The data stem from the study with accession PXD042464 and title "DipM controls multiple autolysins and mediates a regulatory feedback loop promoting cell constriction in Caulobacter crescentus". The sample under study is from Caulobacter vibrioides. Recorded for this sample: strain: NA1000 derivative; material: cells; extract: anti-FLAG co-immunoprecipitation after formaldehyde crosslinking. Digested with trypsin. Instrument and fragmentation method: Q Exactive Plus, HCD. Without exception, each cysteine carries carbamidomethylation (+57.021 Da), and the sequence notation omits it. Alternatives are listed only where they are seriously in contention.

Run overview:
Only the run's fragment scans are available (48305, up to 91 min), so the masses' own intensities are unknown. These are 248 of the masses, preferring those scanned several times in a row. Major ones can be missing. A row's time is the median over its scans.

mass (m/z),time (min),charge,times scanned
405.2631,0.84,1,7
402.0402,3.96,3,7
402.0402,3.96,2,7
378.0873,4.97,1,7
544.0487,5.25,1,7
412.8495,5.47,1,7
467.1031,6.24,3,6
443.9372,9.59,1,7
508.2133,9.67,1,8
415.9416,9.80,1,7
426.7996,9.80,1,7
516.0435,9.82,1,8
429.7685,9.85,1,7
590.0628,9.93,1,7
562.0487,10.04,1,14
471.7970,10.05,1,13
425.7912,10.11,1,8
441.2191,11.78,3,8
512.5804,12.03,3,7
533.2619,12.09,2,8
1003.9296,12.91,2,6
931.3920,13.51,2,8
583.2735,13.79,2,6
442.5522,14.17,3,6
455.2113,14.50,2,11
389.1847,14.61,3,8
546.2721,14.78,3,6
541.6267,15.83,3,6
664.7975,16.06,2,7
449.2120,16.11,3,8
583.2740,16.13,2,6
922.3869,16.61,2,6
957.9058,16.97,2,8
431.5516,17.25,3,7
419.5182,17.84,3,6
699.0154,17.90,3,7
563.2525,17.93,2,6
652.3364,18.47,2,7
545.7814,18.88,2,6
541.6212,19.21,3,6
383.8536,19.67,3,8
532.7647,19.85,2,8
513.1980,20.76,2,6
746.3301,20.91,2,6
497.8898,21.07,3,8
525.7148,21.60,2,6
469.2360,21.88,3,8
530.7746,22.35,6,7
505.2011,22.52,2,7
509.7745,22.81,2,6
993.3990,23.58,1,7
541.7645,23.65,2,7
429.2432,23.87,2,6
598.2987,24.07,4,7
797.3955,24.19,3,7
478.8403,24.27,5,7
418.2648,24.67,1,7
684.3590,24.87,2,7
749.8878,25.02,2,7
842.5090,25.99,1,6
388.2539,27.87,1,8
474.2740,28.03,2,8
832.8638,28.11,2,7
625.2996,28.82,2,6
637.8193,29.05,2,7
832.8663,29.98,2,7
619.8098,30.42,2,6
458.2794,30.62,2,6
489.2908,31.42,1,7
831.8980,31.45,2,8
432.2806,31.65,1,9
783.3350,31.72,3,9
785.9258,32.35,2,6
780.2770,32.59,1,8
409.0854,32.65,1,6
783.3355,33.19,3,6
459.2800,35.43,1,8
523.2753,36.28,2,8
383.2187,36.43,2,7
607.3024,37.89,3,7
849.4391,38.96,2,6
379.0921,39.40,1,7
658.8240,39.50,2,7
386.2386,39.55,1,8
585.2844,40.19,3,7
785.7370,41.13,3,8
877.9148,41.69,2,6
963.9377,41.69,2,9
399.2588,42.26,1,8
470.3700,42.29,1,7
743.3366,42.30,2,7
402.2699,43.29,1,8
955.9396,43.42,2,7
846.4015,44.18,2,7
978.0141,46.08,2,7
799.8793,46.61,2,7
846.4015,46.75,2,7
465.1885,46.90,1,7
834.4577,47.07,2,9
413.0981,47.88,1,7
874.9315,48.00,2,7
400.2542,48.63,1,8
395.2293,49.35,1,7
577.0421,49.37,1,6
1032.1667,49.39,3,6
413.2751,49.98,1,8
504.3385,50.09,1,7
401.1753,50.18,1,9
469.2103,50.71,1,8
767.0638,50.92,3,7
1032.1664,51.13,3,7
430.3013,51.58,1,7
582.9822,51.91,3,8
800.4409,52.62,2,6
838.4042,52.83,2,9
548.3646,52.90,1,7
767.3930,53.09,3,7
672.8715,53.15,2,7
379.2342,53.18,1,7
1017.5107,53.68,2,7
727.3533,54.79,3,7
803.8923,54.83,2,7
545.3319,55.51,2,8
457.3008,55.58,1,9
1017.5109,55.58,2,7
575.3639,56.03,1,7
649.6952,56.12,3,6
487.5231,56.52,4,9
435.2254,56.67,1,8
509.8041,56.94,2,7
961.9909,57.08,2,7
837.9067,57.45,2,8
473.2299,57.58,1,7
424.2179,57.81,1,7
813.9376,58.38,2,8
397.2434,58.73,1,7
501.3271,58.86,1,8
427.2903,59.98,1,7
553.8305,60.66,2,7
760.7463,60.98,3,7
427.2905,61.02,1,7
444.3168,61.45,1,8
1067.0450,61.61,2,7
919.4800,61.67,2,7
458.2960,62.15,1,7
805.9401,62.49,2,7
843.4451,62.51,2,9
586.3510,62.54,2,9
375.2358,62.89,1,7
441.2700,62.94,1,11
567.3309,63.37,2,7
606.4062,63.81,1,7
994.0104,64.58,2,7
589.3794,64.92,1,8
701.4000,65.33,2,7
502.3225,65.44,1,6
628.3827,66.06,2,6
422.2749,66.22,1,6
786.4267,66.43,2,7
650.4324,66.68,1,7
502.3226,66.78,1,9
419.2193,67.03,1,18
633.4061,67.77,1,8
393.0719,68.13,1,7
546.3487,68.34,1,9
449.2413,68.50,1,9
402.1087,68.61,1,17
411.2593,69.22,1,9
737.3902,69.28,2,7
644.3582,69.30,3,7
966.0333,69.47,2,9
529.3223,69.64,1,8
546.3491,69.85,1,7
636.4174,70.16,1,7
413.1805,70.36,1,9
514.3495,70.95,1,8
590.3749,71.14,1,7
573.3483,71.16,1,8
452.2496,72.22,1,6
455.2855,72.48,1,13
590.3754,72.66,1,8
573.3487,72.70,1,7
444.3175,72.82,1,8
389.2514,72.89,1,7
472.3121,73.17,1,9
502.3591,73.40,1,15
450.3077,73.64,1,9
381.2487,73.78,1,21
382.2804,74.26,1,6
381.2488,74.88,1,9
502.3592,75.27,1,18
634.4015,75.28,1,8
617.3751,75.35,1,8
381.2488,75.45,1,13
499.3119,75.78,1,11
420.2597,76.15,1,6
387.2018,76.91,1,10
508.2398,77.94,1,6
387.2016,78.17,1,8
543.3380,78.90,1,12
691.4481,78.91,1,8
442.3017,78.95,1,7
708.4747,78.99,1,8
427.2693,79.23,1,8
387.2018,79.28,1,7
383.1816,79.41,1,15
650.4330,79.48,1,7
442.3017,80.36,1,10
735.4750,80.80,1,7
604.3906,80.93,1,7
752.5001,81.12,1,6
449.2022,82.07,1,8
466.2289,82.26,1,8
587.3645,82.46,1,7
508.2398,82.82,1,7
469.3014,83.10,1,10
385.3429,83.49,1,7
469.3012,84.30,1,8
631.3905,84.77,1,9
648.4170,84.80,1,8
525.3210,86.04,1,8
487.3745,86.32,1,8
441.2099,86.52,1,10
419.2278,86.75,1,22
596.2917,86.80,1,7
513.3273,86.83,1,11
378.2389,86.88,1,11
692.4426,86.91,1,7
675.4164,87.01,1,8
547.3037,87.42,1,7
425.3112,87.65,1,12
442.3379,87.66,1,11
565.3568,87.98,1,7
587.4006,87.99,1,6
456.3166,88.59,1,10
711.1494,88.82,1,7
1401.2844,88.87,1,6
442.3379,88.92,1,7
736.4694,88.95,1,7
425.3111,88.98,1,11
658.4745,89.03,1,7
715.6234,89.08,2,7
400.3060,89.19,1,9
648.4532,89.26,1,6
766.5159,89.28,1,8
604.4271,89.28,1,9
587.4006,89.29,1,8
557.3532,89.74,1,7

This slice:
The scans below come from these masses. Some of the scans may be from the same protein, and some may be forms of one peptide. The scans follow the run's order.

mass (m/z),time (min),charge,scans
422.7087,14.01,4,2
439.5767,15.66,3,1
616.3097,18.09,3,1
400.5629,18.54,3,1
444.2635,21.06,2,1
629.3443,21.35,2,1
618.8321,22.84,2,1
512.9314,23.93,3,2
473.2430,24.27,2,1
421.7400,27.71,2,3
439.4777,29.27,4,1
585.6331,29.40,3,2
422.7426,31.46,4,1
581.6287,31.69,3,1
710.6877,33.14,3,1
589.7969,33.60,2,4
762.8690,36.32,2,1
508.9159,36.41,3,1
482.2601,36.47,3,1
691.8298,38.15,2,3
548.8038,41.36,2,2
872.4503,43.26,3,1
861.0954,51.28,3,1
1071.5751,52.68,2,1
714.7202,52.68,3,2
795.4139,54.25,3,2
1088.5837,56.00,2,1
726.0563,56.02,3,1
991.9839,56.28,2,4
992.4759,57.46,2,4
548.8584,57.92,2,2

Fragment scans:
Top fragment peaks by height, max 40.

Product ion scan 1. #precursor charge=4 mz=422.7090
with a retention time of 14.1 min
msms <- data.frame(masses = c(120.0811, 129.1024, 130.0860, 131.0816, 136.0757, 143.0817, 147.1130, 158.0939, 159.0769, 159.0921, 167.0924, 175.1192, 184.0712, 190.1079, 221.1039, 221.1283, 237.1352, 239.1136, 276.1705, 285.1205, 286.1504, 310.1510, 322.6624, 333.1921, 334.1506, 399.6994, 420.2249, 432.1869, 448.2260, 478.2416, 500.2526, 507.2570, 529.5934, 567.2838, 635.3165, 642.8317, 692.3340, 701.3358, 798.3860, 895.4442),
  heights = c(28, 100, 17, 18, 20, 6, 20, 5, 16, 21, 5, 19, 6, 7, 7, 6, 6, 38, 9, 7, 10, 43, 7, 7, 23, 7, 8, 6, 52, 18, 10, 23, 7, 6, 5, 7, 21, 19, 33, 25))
Sequences that fit:
- TGGSTFKNPPGHSSWK - 99%
Annotated peaks: 120.0811 immonium F | 129.1024 y1-H2O | 130.0860 y1-NH3 | 131.0816 a2 | 147.1130 y1 | 159.0769 b2 | 159.0921 immonium W | 276.1705 internal-FK | 285.1205 b4-H2O | 322.6624 y5 2+ | 333.1921 y2 | 399.6994 y7 2+ | 420.2249 y3 | 448.2260 y8 2+ | 507.2570 y4 | 529.5934 y15 3+ | 642.8317 y11 2+ | 701.3358 y6 | 798.3860 y7 | 895.4442 y8

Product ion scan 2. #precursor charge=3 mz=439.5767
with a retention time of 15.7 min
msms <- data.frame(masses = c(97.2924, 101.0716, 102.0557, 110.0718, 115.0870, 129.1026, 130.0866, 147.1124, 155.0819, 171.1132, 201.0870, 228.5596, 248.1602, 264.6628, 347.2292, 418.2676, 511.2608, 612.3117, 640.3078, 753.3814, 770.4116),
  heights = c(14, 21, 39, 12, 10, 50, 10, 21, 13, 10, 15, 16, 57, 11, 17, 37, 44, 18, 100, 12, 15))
Sequences that fit:
- EATRAEIQAVTK - 90%
Annotated peaks: 101.0716 immonium Q | 102.0557 a1 | 129.1026 y1-H2O | 130.0866 y1-NH3 | 147.1124 y1 | 171.1132 internal-AV | 201.0870 b2 | 248.1602 y2 | 264.6628 y5-H2O 2+ | 347.2292 y3 | 418.2676 y4 | 511.2608 b5-H2O | 640.3078 b6-H2O

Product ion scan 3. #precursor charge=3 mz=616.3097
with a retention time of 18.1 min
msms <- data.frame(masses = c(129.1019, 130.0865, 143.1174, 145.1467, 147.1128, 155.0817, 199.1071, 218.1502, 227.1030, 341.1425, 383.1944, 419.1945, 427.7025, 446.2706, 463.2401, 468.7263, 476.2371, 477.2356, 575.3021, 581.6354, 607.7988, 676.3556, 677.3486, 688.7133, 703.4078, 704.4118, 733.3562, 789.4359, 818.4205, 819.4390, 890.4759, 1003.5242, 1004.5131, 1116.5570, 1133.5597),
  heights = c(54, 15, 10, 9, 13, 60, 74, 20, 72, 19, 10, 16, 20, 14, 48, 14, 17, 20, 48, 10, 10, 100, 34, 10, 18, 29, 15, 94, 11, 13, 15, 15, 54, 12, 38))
Sequences that fit: no reliable match

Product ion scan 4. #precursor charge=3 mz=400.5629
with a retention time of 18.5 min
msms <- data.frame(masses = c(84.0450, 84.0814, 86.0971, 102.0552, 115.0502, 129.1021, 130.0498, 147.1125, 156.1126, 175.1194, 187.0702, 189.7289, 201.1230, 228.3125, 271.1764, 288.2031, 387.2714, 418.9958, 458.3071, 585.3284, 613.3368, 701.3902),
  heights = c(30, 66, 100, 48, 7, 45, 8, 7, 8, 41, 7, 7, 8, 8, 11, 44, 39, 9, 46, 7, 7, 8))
Sequences that fit:
- AKDLAGGEAVIR - 98%
Annotated peaks: 84.0450 immonium E-H2O | 84.0814 immonium K-NH3 | 86.0971 immonium L/I | 102.0552 immonium E | 115.0502 internal-GG | 175.1194 y1 | 187.0702 internal-GE | 271.1764 y2-NH3 | 288.2031 y2 | 387.2714 y3 | 458.3071 y4 | 613.3368 b7 | 701.3902 y7

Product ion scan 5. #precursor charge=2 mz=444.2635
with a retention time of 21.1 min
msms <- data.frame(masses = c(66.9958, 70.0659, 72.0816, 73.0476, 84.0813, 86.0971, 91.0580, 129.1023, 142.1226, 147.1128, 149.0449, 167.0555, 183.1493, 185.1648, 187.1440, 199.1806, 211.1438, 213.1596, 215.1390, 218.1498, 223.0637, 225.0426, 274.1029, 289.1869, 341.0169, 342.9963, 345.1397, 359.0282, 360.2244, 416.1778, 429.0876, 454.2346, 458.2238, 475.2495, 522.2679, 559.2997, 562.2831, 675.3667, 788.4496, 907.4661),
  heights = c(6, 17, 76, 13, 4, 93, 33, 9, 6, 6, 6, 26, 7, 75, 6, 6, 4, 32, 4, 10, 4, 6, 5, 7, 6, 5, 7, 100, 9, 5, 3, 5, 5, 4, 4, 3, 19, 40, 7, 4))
Sequences that fit:
- VLLSDAAAK - 99%
Annotated peaks: 72.0816 immonium V | 84.0813 immonium K-NH3 | 86.0971 immonium L/I | 129.1023 y1-H2O | 147.1128 y1 | 185.1648 a2 | 213.1596 b2 | 218.1498 y2 | 274.1029 internal-SDA | 289.1869 y3 | 345.1397 internal-SDAA | 360.2244 y4 | 458.2238 y5-NH3 | 475.2495 y5 | 562.2831 y6 | 675.3667 y7 | 788.4496 y8

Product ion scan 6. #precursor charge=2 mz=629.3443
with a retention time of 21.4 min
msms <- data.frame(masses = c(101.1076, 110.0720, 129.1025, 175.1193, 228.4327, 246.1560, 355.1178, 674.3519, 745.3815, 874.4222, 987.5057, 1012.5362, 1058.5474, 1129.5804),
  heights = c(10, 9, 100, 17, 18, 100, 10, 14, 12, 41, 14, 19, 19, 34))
Sequences that fit:
- KAALEAAELDAR - 99%
Annotated peaks: 101.1076 a1 | 175.1193 y1 | 246.1560 y2 | 674.3519 y6 | 745.3815 y7 | 874.4222 y8 | 987.5057 y9 | 1012.5362 b10 | 1058.5474 y10 | 1129.5804 y11

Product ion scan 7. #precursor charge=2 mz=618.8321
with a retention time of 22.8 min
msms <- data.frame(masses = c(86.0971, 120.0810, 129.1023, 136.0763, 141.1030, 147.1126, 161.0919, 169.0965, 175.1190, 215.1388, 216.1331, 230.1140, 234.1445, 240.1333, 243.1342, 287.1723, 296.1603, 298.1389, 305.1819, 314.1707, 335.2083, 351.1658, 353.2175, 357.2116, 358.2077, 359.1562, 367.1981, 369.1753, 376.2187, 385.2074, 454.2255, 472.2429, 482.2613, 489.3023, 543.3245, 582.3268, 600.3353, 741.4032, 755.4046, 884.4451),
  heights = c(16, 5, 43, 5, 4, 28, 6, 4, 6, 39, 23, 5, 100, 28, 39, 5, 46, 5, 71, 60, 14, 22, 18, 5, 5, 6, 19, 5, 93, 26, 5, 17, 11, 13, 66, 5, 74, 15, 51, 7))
Sequences that fit:
- [-17.0265]-QKIEPDPTVAR - 99%
Annotated peaks: 86.0971 immonium L/I | 175.1190 y1 | 240.1333 b2 | 335.2083 b3-H2O | 353.2175 b3 | 482.2613 b4 | 543.3245 y5 | 755.4046 y7 | 884.4451 y8

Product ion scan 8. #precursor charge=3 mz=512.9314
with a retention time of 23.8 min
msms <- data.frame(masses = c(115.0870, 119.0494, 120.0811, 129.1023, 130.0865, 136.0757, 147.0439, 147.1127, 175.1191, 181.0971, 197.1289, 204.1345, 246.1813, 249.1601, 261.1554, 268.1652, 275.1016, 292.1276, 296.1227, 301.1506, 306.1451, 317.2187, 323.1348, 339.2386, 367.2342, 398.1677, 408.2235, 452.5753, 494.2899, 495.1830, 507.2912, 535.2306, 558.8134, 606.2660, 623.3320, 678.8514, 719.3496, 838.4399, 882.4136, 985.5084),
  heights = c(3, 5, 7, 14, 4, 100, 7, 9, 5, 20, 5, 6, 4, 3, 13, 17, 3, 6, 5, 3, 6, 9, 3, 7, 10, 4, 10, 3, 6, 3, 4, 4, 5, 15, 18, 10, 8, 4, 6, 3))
Sequences that fit:
- YQEEGRPAVVFGGK - 99%
Annotated peaks: 120.0811 immonium F | 129.1023 y1-H2O | 130.0865 y1-NH3 | 136.0757 immonium Y | 147.1127 y1 | 204.1345 y2 | 261.1554 y3 | 268.1652 internal-PAV | 275.1016 b2-NH3 | 292.1276 b2 | 367.2342 internal-PAVV | 408.2235 y4 | 494.2899 y10 2+ | 507.2912 y5 | 558.8134 y11 2+ | 623.3320 y12 2+ | 678.8514 y13-NH3 2+
Probable second peptide in the scan: AAYLANMDR (2+, m/z 512.75): 175.1191 y1 | 306.1451 b3 | 535.2306 y4 | 606.2660 y5 | 719.3496 y6 | 882.4136 y7

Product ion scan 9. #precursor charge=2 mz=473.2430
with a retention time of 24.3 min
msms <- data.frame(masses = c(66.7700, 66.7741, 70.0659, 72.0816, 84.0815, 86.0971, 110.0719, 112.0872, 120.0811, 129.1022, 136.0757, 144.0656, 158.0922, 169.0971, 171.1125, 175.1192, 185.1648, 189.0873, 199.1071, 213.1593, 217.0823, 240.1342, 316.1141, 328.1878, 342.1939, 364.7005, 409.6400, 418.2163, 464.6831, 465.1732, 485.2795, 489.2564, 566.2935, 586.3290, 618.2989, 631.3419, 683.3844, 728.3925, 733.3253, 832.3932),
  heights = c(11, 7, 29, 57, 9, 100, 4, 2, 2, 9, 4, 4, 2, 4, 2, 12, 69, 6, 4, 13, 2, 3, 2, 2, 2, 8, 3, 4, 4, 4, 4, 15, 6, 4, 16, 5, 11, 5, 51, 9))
Sequences that fit:
- LVDEAGWR - 99%
Annotated peaks: 72.0816 immonium V | 86.0971 immonium L/I | 112.0872 immonium R-NH3 | 158.0922 y1-NH3 | 175.1192 y1 | 185.1648 a2 | 213.1593 b2 | 316.1141 internal-DEA | 328.1878 b3 | 418.2163 y3 | 489.2564 y4 | 618.2989 y5 | 733.3253 y6 | 832.3932 y7

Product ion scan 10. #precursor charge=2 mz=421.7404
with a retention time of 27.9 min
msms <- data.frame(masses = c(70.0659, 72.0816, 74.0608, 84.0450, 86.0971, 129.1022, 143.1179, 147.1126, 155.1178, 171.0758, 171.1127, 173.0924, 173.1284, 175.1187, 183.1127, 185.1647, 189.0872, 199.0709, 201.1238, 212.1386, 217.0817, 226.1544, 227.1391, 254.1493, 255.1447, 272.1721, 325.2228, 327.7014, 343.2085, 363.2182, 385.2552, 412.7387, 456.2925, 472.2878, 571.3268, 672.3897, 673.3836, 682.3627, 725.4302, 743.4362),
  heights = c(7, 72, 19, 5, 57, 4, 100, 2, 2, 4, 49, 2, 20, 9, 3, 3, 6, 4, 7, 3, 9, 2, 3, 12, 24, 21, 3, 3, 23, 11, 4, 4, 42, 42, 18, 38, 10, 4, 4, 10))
Sequences that fit:
- GLTDLAPR - 99%
Annotated peaks: 70.0659 immonium P | 74.0608 immonium T | 86.0971 immonium L/I | 143.1179 a2 | 171.1127 b2 | 175.1187 y1 | 189.0872 internal-TD-CO | 199.0709 internal-TD-H2O | 217.0817 internal-TD | 254.1493 b3-H2O | 255.1447 y2-NH3 | 272.1721 y2 | 343.2085 y3 | 412.7387 precursor-H2O 2+ | 456.2925 y4

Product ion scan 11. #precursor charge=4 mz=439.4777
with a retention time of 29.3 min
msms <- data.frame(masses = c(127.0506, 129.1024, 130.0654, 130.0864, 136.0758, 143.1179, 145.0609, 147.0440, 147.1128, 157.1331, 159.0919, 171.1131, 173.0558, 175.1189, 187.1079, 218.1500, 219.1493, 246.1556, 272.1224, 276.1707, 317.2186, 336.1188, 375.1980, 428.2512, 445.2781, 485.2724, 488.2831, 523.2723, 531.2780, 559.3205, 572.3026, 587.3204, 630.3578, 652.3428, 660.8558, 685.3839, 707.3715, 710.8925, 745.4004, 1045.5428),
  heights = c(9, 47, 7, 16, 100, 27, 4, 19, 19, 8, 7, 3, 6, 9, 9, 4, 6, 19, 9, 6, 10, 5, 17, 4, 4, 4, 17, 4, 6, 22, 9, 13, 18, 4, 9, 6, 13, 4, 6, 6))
Sequences that fit:
- YGDVFKGDKNWQGIK - 98%
Annotated peaks: 129.1024 y1-H2O | 130.0864 y1-NH3 | 136.0758 immonium Y | 143.1179 internal-GI-CO | 145.0609 internal-GD-CO | 147.1128 y1 | 159.0919 immonium W | 171.1131 internal-GI | 173.0558 internal-GD | 272.1224 internal-GDV | 276.1707 internal-FK | 317.2186 y3 | 336.1188 b3 | 428.2512 y4-NH3 | 445.2781 y4 | 523.2723 y9 2+ | 531.2780 y14 3+ | 587.3204 y10 2+ | 652.3428 y11-NH3 2+ | 660.8558 y11 2+ | 745.4004 y6 | 1045.5428 y9
Probable second peptide in the scan: VTKGDALAALEAR (3+, m/z 438.92): 175.1189 y1 | 246.1556 y2 | 375.1980 y3 | 488.2831 y4 | 559.3205 y5 | 572.3026 b6 | 630.3578 y6 | 685.3839 b7

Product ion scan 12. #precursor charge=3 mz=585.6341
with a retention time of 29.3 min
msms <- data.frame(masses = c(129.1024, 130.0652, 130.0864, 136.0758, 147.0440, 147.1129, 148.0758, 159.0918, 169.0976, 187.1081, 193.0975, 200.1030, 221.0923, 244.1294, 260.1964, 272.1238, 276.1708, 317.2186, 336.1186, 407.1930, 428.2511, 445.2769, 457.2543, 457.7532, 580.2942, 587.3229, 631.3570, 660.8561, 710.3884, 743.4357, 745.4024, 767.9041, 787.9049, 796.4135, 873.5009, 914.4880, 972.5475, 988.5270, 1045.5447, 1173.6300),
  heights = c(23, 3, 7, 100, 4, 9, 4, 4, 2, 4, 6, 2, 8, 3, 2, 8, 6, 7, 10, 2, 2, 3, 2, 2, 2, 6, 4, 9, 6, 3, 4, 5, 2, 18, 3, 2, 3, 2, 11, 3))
Same neutral mass as scan 11, at another charge and at about the same time. Shared peaks include that scan's b3, y1, y3, y4, y6, y9, y10 2+ and y11 2+.
Sequences that fit:
- YGDVFKGDKNWQGIK - 99%
Annotated peaks: 129.1024 y1-H2O | 130.0864 y1-NH3 | 136.0758 immonium Y | 147.1129 y1 | 159.0918 immonium W | 193.0975 a2 | 221.0923 b2 | 244.1294 internal-DK | 260.1964 y2 | 272.1238 internal-GDV | 276.1708 internal-FK | 317.2186 y3 | 336.1186 b3 | 428.2511 y4-NH3 | 445.2769 y4 | 587.3229 y10 2+ | 631.3570 y5 | 660.8561 y11 2+ | 710.3884 y12 2+ | 745.4024 y6 | 767.9041 y13 2+ | 787.9049 y14-NH3 2+ | 796.4135 y14 2+ | 873.5009 y7 | 988.5270 y8 | 1045.5447 y9 | 1173.6300 y10

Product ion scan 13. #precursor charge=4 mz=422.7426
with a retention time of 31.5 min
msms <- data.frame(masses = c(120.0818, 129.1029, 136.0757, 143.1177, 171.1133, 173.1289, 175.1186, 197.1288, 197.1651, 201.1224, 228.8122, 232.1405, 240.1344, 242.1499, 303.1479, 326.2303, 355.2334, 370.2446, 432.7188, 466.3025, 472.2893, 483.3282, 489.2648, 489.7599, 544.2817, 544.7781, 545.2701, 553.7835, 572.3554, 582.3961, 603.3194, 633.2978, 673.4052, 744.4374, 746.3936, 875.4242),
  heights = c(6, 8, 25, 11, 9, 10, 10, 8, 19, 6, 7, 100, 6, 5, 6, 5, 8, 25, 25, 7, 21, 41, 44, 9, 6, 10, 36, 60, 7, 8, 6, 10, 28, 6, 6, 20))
Sequences that fit:
- KQLIVELYRPTDGR - 99%
Annotated peaks: 136.0757 immonium Y | 175.1186 y1 | 232.1405 y2 | 240.1344 b2-NH3 | 242.1499 internal-QL | 355.2334 internal-QLI | 370.2446 b3 | 432.7188 y7 2+ | 466.3025 b4-NH3 | 483.3282 b4 | 489.2648 y8 2+ | 544.7781 y9-H2O 2+ | 545.2701 y5 | 553.7835 y9 2+ | 572.3554 b9 2+ | 582.3961 b5 | 603.3194 y10 2+

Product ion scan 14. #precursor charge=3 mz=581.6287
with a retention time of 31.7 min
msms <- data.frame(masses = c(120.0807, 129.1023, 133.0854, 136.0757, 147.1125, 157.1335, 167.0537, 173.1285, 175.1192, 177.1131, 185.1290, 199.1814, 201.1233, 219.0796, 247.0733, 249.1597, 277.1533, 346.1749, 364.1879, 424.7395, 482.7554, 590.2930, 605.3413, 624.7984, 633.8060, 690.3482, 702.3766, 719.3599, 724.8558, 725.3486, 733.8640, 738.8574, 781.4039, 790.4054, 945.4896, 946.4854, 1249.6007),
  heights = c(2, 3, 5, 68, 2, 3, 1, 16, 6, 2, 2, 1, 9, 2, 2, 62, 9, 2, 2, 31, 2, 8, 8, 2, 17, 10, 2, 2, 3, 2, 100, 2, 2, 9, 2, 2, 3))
Sequences that fit:
- YISLSSEDSRPLYGR - 99%
Annotated peaks: 136.0757 immonium Y | 173.1285 internal-IS-CO | 175.1192 y1 | 201.1233 internal-IS | 249.1597 a2 | 277.1533 b2 | 346.1749 b3-H2O | 364.1879 b3 | 424.7395 y7 2+ | 590.2930 y10 2+ | 605.3413 y5 | 624.7984 y11-H2O 2+ | 633.8060 y11 2+ | 690.3482 y12 2+ | 724.8558 y13-H2O 2+ | 725.3486 y13-NH3 2+ | 733.8640 y13 2+ | 781.4039 y14-H2O 2+ | 790.4054 y14 2+ | 945.4896 y8-H2O | 946.4854 y8-H2O isotope

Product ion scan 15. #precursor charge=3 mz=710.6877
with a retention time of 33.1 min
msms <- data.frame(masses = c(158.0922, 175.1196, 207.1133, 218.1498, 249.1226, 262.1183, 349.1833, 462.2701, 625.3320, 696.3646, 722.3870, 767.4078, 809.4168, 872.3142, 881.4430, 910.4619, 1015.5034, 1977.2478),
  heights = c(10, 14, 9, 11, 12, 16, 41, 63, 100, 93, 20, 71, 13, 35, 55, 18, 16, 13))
Sequences that fit:
- VKAVDTTGAGDSFNAAYLSSR - 90%
Annotated peaks: 158.0922 y1-NH3 | 175.1196 y1 | 262.1183 internal-FN | 349.1833 y3 | 462.2701 y4 | 625.3320 y5 | 696.3646 y6 | 767.4078 y7 | 881.4430 y8 | 1015.5034 b11

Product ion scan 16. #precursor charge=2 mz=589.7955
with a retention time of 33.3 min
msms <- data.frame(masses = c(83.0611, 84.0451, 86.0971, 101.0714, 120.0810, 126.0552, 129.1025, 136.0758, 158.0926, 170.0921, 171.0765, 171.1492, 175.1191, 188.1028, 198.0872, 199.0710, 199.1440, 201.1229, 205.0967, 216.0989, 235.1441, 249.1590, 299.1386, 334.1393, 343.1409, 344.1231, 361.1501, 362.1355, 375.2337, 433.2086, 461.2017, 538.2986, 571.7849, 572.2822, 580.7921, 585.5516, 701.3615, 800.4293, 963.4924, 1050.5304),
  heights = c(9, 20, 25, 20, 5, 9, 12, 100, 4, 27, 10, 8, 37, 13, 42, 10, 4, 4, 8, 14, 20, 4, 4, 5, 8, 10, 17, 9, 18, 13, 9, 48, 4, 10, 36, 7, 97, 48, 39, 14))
Sequences that fit:
- QSYVYYSLR - 99%
Annotated peaks: 84.0451 immonium Q-NH3 | 86.0971 immonium L/I | 101.0714 a1 | 136.0758 immonium Y | 158.0926 y1-NH3 | 175.1191 y1 | 188.1028 a2 | 198.0872 b2-H2O | 199.0710 b2-NH3 | 201.1229 internal-SL | 216.0989 b2 | 361.1501 b3-H2O | 362.1355 b3-NH3 | 375.2337 y3 | 461.2017 b4-NH3 | 538.2986 y4 | 580.7921 precursor-H2O 2+ | 701.3615 y5 | 800.4293 y6 | 963.4924 y7 | 1050.5304 y8

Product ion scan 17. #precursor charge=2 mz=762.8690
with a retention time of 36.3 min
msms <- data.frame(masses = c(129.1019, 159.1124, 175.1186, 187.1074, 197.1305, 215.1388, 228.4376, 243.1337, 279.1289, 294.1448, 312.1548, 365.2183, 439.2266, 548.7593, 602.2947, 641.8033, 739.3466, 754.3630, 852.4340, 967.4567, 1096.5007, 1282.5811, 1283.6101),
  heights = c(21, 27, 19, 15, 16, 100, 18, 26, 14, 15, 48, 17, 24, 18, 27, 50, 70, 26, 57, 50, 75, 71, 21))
Sequences that fit:
- ELSVEDLHYTYR - 99%
Annotated peaks: 159.1124 internal-SV-CO | 175.1186 y1 | 187.1074 internal-SV | 215.1388 a2 | 243.1337 b2 | 312.1548 b3-H2O | 439.2266 y3 | 548.7593 y8 2+ | 602.2947 y4 | 641.8033 y10 2+ | 739.3466 y5 | 754.3630 precursor-NH3 2+ | 852.4340 y6 | 967.4567 y7 | 1096.5007 y8 | 1282.5811 y10

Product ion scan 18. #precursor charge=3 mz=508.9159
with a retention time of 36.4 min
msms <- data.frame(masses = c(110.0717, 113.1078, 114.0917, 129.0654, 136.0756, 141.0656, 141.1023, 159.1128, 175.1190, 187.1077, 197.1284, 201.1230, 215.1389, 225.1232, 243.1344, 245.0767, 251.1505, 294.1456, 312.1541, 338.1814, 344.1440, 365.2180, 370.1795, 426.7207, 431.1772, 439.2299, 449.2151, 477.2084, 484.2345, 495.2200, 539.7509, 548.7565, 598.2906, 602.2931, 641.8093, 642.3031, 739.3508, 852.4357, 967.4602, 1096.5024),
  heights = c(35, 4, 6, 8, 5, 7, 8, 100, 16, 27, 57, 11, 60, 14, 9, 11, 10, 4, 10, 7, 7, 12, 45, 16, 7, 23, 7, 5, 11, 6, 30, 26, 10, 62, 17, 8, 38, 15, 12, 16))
Same neutral mass as scan 17, at another charge and at about the same time. The peaks in common include scan 17's y3, y4, y5, y6, y7, y8, y8 2+ and y10 2+.
Sequences that fit:
- ELSVEDLHYTYR - 99%
Annotated peaks: 110.0717 immonium H | 136.0756 immonium Y | 159.1128 internal-SV-CO | 175.1190 y1 | 187.1077 internal-SV | 201.1230 internal-LS | 215.1389 a2 | 225.1232 b2-H2O | 243.1344 b2 | 245.0767 internal-ED | 251.1505 internal-LH | 312.1541 b3-H2O | 338.1814 y2 | 344.1440 internal-VED | 370.1795 y5 2+ | 426.7207 y6 2+ | 431.1772 internal-SVED | 439.2299 y3 | 484.2345 y7 2+ | 495.2200 internal-EDLH | 539.7509 y8-H2O 2+ | 548.7565 y8 2+ | 598.2906 y9 2+ | 602.2931 y4 | 641.8093 y10 2+ | 739.3508 y5 | 852.4357 y6 | 967.4602 y7 | 1096.5024 y8

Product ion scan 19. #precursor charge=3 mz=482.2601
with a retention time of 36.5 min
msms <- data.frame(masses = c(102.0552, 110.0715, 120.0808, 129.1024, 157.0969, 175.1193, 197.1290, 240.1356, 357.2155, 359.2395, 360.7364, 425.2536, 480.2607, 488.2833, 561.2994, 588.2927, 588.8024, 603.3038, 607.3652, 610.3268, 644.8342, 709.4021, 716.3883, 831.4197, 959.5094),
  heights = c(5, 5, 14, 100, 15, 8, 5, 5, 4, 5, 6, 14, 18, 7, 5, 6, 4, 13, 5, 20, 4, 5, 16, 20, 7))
Sequences that fit:
- GVLSEKDIDEALR - 99%
Annotated peaks: 102.0552 immonium E | 129.1024 a2 | 157.0969 b2 | 175.1193 y1 | 357.2155 b4 | 359.2395 y3 | 480.2607 y8 2+ | 488.2833 y4 | 588.2927 y10 2+ | 603.3038 y5 | 644.8342 y11 2+ | 716.3883 y6 | 831.4197 y7 | 959.5094 y8

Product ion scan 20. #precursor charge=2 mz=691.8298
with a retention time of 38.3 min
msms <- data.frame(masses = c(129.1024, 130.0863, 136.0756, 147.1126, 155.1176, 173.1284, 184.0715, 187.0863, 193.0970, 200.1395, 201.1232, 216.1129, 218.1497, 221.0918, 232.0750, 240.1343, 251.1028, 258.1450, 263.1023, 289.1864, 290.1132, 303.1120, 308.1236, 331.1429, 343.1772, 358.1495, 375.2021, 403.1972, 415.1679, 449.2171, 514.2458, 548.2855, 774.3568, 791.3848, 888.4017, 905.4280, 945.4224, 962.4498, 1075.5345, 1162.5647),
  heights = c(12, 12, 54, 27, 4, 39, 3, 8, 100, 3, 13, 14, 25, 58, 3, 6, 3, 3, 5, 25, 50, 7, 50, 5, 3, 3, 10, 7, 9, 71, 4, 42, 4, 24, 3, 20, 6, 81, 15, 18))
Sequences that fit: no reliable match

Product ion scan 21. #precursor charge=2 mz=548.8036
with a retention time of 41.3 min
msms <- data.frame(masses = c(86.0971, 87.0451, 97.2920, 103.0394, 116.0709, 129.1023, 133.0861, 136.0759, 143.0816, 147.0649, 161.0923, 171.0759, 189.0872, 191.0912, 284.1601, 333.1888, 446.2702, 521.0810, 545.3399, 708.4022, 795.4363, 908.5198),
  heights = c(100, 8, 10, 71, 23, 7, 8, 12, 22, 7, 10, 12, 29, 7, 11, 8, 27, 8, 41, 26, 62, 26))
Sequences that fit:
- STLSYVLTGR - 99%
Annotated peaks: 86.0971 immonium L/I | 136.0759 immonium Y | 161.0923 a2 | 171.0759 b2-H2O | 189.0872 b2 | 284.1601 b3-H2O | 333.1888 y3 | 446.2702 y4 | 545.3399 y5 | 708.4022 y6 | 795.4363 y7 | 908.5198 y8

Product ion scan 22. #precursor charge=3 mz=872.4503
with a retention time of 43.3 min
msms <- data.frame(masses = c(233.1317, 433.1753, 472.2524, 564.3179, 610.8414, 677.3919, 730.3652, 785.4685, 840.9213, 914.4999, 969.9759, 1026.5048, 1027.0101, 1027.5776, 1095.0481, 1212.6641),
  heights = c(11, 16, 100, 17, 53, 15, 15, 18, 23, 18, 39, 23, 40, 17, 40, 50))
Sequences that fit:
- AILEHIEETETEPPLLGRDPAER - 90%
Annotated peaks: 472.2524 y4 | 564.3179 b5 | 610.8414 y11 2+ | 677.3919 b6 | 840.9213 y15 2+ | 969.9759 y17 2+ | 1026.5048 y18 2+ | 1027.0101 y18 2+ isotope | 1095.0481 y19 2+

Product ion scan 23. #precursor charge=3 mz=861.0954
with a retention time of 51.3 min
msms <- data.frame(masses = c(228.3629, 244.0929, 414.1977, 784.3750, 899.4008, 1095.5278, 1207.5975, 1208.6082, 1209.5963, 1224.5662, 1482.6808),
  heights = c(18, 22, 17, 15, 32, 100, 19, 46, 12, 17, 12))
Sequences that fit:
- ASSPAGKFLIDNGVEPVDFNGYGAR - 60%
Annotated peaks: 414.1977 b5 | 784.3750 y7 | 899.4008 y8 | 1095.5278 y10 | 1224.5662 y11

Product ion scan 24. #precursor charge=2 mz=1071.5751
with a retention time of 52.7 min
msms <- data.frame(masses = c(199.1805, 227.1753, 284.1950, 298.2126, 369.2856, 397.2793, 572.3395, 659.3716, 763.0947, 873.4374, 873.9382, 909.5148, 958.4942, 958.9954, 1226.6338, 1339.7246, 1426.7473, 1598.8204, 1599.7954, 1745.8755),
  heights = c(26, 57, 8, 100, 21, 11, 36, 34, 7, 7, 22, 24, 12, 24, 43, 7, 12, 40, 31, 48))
Sequences that fit:
- ILAVFGDSITTDHISPAGSIK - 99%
Annotated peaks: 199.1805 a2 | 227.1753 b2 | 284.1950 internal-LAV | 298.2126 b3 | 369.2856 a4 | 397.2793 b4 | 572.3395 y6 | 659.3716 y7 | 873.4374 y17 2+ | 909.5148 y9 | 958.4942 y19 2+ | 958.9954 y19 2+ isotope | 1226.6338 y12 | 1339.7246 y13 | 1426.7473 y14 | 1598.8204 y16 | 1745.8755 y17

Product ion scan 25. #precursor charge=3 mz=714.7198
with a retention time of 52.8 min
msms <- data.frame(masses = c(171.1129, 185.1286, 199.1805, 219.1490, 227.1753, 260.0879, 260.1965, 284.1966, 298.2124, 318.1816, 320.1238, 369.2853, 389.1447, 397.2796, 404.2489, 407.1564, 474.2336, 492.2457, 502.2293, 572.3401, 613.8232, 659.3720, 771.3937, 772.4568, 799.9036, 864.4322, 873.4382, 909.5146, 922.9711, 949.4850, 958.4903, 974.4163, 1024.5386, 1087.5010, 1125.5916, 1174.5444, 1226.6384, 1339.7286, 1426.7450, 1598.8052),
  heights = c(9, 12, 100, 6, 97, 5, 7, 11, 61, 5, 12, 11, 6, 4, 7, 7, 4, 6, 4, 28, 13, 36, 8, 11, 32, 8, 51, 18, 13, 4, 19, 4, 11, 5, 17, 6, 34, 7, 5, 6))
The same neutral mass as scan 24, in a different charge state and at about the same time. The peaks in common include scan 24's y7, y9, y12, y13, y14, y16, y17 2+ and y19 2+.
Sequences that fit:
- ILAVFGDSITTDHISPAGSIK - 99%
Annotated peaks: 171.1129 internal-AV | 185.1286 internal-LA | 199.1805 a2 | 227.1753 b2 | 260.0879 internal-GDS | 260.1965 y2 | 284.1966 internal-LAV | 298.2124 b3 | 318.1816 internal-AVF | 320.1238 internal-FGD | 369.2853 a4 | 397.2796 b4 | 404.2489 y4 | 407.1564 internal-FGDS | 572.3401 y6 | 613.8232 y12 2+ | 659.3720 y7 | 771.3937 y15 2+ | 772.4568 y8 | 799.9036 y16 2+ | 864.4322 y17-H2O 2+ | 873.4382 y17 2+ | 909.5146 y9 | 922.9711 y18 2+ | 949.4850 y19-H2O 2+ | 958.4903 y19 2+ | 1024.5386 y10 | 1125.5916 y11 | 1226.6384 y12 | 1339.7286 y13 | 1426.7450 y14 | 1598.8052 y16

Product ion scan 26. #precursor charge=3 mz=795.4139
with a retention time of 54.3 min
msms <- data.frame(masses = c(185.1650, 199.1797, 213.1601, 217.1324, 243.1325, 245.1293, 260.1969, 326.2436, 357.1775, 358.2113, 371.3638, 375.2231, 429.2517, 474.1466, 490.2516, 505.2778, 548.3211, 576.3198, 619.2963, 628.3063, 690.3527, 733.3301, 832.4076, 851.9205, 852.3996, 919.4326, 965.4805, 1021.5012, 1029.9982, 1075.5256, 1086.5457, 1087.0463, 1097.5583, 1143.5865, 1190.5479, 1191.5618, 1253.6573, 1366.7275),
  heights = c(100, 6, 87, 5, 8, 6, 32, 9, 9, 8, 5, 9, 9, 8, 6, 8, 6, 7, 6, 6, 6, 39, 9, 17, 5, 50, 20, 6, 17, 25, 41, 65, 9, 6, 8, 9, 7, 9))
Sequences that fit:
- VLLENLLRNEDGVSVNEDDLK - 99%
Annotated peaks: 185.1650 a2 | 213.1601 b2 | 243.1325 internal-LE | 260.1969 y2 | 326.2436 b3 | 357.1775 internal-LEN | 375.2231 y3 | 474.1466 internal-NEDD | 490.2516 y4 | 619.2963 y5 | 733.3301 y6 | 832.4076 y7 | 851.9205 y15 2+ | 919.4326 y8 | 965.4805 y17 2+ | 1021.5012 y18-NH3 2+ | 1029.9982 y18 2+ | 1075.5256 y10 | 1086.5457 y19 2+ | 1087.0463 y19 2+ isotope | 1190.5479 y11 | 1366.7275 b12

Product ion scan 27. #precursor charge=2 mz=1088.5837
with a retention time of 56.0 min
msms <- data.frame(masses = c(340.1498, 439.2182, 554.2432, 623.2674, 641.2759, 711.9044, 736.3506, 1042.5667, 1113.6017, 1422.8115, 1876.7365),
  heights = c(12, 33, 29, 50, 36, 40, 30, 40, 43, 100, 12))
Sequences that fit:
- [-17.0265]-QVEVDSLPIVAGQSAPDIAKR - 90%
Annotated peaks: 340.1498 b3 | 439.2182 b4 | 554.2432 b5 | 623.2674 b6-H2O | 641.2759 b6 | 711.9044 y14 2+ | 736.3506 b7-H2O | 1042.5667 y10 | 1113.6017 y11 | 1422.8115 y14

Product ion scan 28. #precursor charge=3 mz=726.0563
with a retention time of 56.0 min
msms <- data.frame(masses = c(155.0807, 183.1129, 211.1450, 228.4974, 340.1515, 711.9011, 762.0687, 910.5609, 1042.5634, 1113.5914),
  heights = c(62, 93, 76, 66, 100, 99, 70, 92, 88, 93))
Same neutral mass as scan 27, in a different charge state and at about the same time. The peaks in common include that scan's b3, y10, y11 and y14 2+.
Sequences that fit:
- [-17.0265]-QVEVDSLPIVAGQSAPDIAKR - 60%
Annotated peaks: 183.1129 a2 | 211.1450 internal-LP | 340.1515 b3 | 711.9011 y14 2+ | 1042.5634 y10 | 1113.5914 y11

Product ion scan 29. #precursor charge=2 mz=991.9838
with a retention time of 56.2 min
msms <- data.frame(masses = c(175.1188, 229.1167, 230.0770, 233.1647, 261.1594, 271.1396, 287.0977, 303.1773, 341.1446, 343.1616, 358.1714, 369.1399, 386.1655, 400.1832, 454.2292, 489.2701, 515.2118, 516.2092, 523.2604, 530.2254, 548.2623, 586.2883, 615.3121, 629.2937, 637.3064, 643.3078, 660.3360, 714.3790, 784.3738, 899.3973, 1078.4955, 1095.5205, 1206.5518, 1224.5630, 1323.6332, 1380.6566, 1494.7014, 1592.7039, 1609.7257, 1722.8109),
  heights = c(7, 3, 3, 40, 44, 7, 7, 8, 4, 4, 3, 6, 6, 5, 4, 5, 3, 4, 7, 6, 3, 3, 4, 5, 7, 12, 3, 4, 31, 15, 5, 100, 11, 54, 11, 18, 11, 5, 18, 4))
Sequences that fit:
- FLIDNGVEPVDFNGYGAR - 99%
Annotated peaks: 175.1188 y1 | 229.1167 internal-ID | 230.0770 internal-DN | 233.1647 a2 | 261.1594 b2 | 271.1396 internal-NGV | 287.0977 internal-DNG | 303.1773 y3 | 343.1616 internal-IDN | 386.1655 internal-DNGV | 400.1832 internal-IDNG | 489.2701 b4 | 523.2604 y5 | 548.2623 y10 2+ | 586.2883 b5-NH3 | 637.3064 y6 | 643.3078 b6-NH3 | 660.3360 b6 | 784.3738 y7 | 899.3973 y8 | 1078.4955 y10-NH3 | 1095.5205 y10 | 1206.5518 y11-H2O | 1224.5630 y11 | 1323.6332 y12 | 1380.6566 y13 | 1494.7014 y14 | 1592.7039 y15-NH3 | 1609.7257 y15 | 1722.8109 y16

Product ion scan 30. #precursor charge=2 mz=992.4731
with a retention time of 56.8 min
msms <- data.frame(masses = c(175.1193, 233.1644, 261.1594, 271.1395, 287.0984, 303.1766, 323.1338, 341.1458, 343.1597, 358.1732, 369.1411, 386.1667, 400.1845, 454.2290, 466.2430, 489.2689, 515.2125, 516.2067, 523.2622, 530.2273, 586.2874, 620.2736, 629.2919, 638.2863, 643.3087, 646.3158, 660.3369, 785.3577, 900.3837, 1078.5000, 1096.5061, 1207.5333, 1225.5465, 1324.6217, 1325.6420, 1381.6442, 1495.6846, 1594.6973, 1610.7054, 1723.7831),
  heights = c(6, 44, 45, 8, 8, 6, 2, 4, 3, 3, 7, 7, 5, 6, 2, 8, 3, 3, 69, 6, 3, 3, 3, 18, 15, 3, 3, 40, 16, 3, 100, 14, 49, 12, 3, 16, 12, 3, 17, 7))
Relative to scan 29, this peptide measures about 0.98 Da heavier. The peaks in common include scan 29's b2, b4, b6, y1, y3 and y5. Moved by the same mass: scan 29's y6 to 638.2863, y7 to 785.3577, y8 to 900.3837, y10 to 1096.5061, y11 to 1225.5465.
Sequences that fit:
- FLIDNGVEPVDFN[+0.9840]GYGAR - 99%
Annotated peaks: 175.1193 y1 | 233.1644 a2 | 261.1594 b2 | 271.1395 internal-NGV | 287.0984 internal-DNG | 303.1766 y3 | 343.1597 internal-IDN | 386.1667 internal-DNGV | 400.1845 internal-IDNG | 466.2430 y4 | 489.2689 b4 | 523.2622 y5 | 586.2874 b5-NH3 | 638.2863 y6 | 643.3087 b6-NH3 | 660.3369 b6 | 785.3577 y7 | 900.3837 y8 | 1078.5000 y10-H2O | 1096.5061 y10 | 1207.5333 y11-H2O | 1225.5465 y11 | 1324.6217 y12 | 1381.6442 y13 | 1495.6846 y14 | 1610.7054 y15 | 1723.7831 y16

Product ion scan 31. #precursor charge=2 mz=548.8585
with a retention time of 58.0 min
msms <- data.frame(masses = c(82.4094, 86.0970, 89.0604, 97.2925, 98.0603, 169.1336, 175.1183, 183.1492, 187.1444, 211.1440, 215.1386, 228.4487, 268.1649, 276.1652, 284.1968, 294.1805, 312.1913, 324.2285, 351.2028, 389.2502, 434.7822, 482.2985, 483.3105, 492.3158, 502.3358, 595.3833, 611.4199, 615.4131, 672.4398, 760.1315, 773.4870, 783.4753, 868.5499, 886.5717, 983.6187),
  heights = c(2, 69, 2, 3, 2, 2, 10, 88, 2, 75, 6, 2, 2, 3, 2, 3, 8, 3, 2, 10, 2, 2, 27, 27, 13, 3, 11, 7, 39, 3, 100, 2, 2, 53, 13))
Sequences that fit:
- LPLTGLILTR - 99%
Annotated peaks: 86.0970 immonium L/I | 175.1183 y1 | 183.1492 a2 | 187.1444 internal-LT-CO | 211.1440 b2 | 215.1386 internal-LT | 276.1652 y2 | 284.1968 internal-GLI | 294.1805 internal-PLT-H2O | 312.1913 internal-PLT | 324.2285 b3 | 389.2502 y3 | 434.7822 y8-H2O 2+ | 482.2985 b5 | 483.3105 y9-H2O 2+ | 492.3158 y9 2+ | 502.3358 y4 | 595.3833 b6 | 615.4131 y5 | 672.4398 y6 | 773.4870 y7 | 868.5499 y8-H2O | 886.5717 y8 | 983.6187 y9

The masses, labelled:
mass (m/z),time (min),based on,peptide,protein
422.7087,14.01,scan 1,TGGSTFKNPPGHSSWK,murB
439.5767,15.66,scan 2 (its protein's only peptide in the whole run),EATRAEIQAVTK,YdcF-like family protein (A0A0H3C9H1) (rests on one peptide)
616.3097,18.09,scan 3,unknown,-
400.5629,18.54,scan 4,AKDLAGGEAVIR,srp
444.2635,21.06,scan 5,VLLSDAAAK,acnA
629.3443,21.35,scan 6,KAALEAAELDAR,pheS
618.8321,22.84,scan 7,[-17.0265]-QKIEPDPTVAR,cenR
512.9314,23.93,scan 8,YQEEGRPAVVFGGK,acnA
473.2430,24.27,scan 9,LVDEAGWR,murB
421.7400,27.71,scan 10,GLTDLAPR,acnA
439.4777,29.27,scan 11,YGDVFKGDKNWQGIK,acnA
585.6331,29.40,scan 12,YGDVFKGDKNWQGIK,acnA
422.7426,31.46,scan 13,KQLIVELYRPTDGR,acnA
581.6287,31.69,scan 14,YISLSSEDSRPLYGR,2-dehydro-3-deoxygluconokinase (A0A0H3C5K3)
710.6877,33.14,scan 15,VKAVDTTGAGDSFNAAYLSSR,2-dehydro-3-deoxygluconokinase (A0A0H3C5K3)
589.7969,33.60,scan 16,QSYVYYSLR,acnA
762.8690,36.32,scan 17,ELSVEDLHYTYR,murB
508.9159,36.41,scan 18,ELSVEDLHYTYR,murB
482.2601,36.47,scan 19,GVLSEKDIDEALR,srp
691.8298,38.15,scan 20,unknown,-
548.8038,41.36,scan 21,STLSYVLTGR,sufC
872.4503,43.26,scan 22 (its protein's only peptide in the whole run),AILEHIEETETEPPLLGRDPAER,fzlA (rests on one peptide)
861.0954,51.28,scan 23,ASSPAGKFLIDNGVEPVDFNGYGAR (uncertain),"acnA, if the peptide is right"
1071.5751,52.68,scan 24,ILAVFGDSITTDHISPAGSIK,acnA
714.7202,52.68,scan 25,ILAVFGDSITTDHISPAGSIK,acnA
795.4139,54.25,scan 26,VLLENLLRNEDGVSVNEDDLK,acnA
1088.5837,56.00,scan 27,[-17.0265]-QVEVDSLPIVAGQSAPDIAKR,srp
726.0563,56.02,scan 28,[-17.0265]-QVEVDSLPIVAGQSAPDIAKR (uncertain),"srp, if the peptide is right"
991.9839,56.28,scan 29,FLIDNGVEPVDFNGYGAR,acnA
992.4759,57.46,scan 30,FLIDNGVEPVDFN[+0.9840]GYGAR,acnA
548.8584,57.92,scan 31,LPLTGLILTR,srp

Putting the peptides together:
- Scans 1, 9, 17 and 18: 3 peptides of UDP-N-acetylenolpyruvoylglucosamine reductase (murB, B8H085). These scans cover residues 161-172 and 220-243 of its 301 residues.
- Scans 4, 19, 27 and 31: 4 peptides of Signal recognition particle protein (srp, A0A0H3CCF4). These scans cover residues 20-32, 55-66, 155-175 and 241-250 of its 508 residues. Scan 28 may belong here too.
- Scans 5, 8, 10, 11, 12, 13, 16, 24, 25, 26, 29 and 30: 9 peptides of Aconitate hydratase (acnA, A0A0H3CE29). These scans cover residues 18-26, 45-65, 387-395, 612-626, 666-686, 694-711, 759-772 and 838-859 of its 895 residues. Scan 23 may belong here too.
- Scans 14 and 15: 2 peptides of 2-dehydro-3-deoxygluconokinase (CCNA_01110, A0A0H3C5K3). These scans cover residues 194-208 and 250-270 of its 308 residues.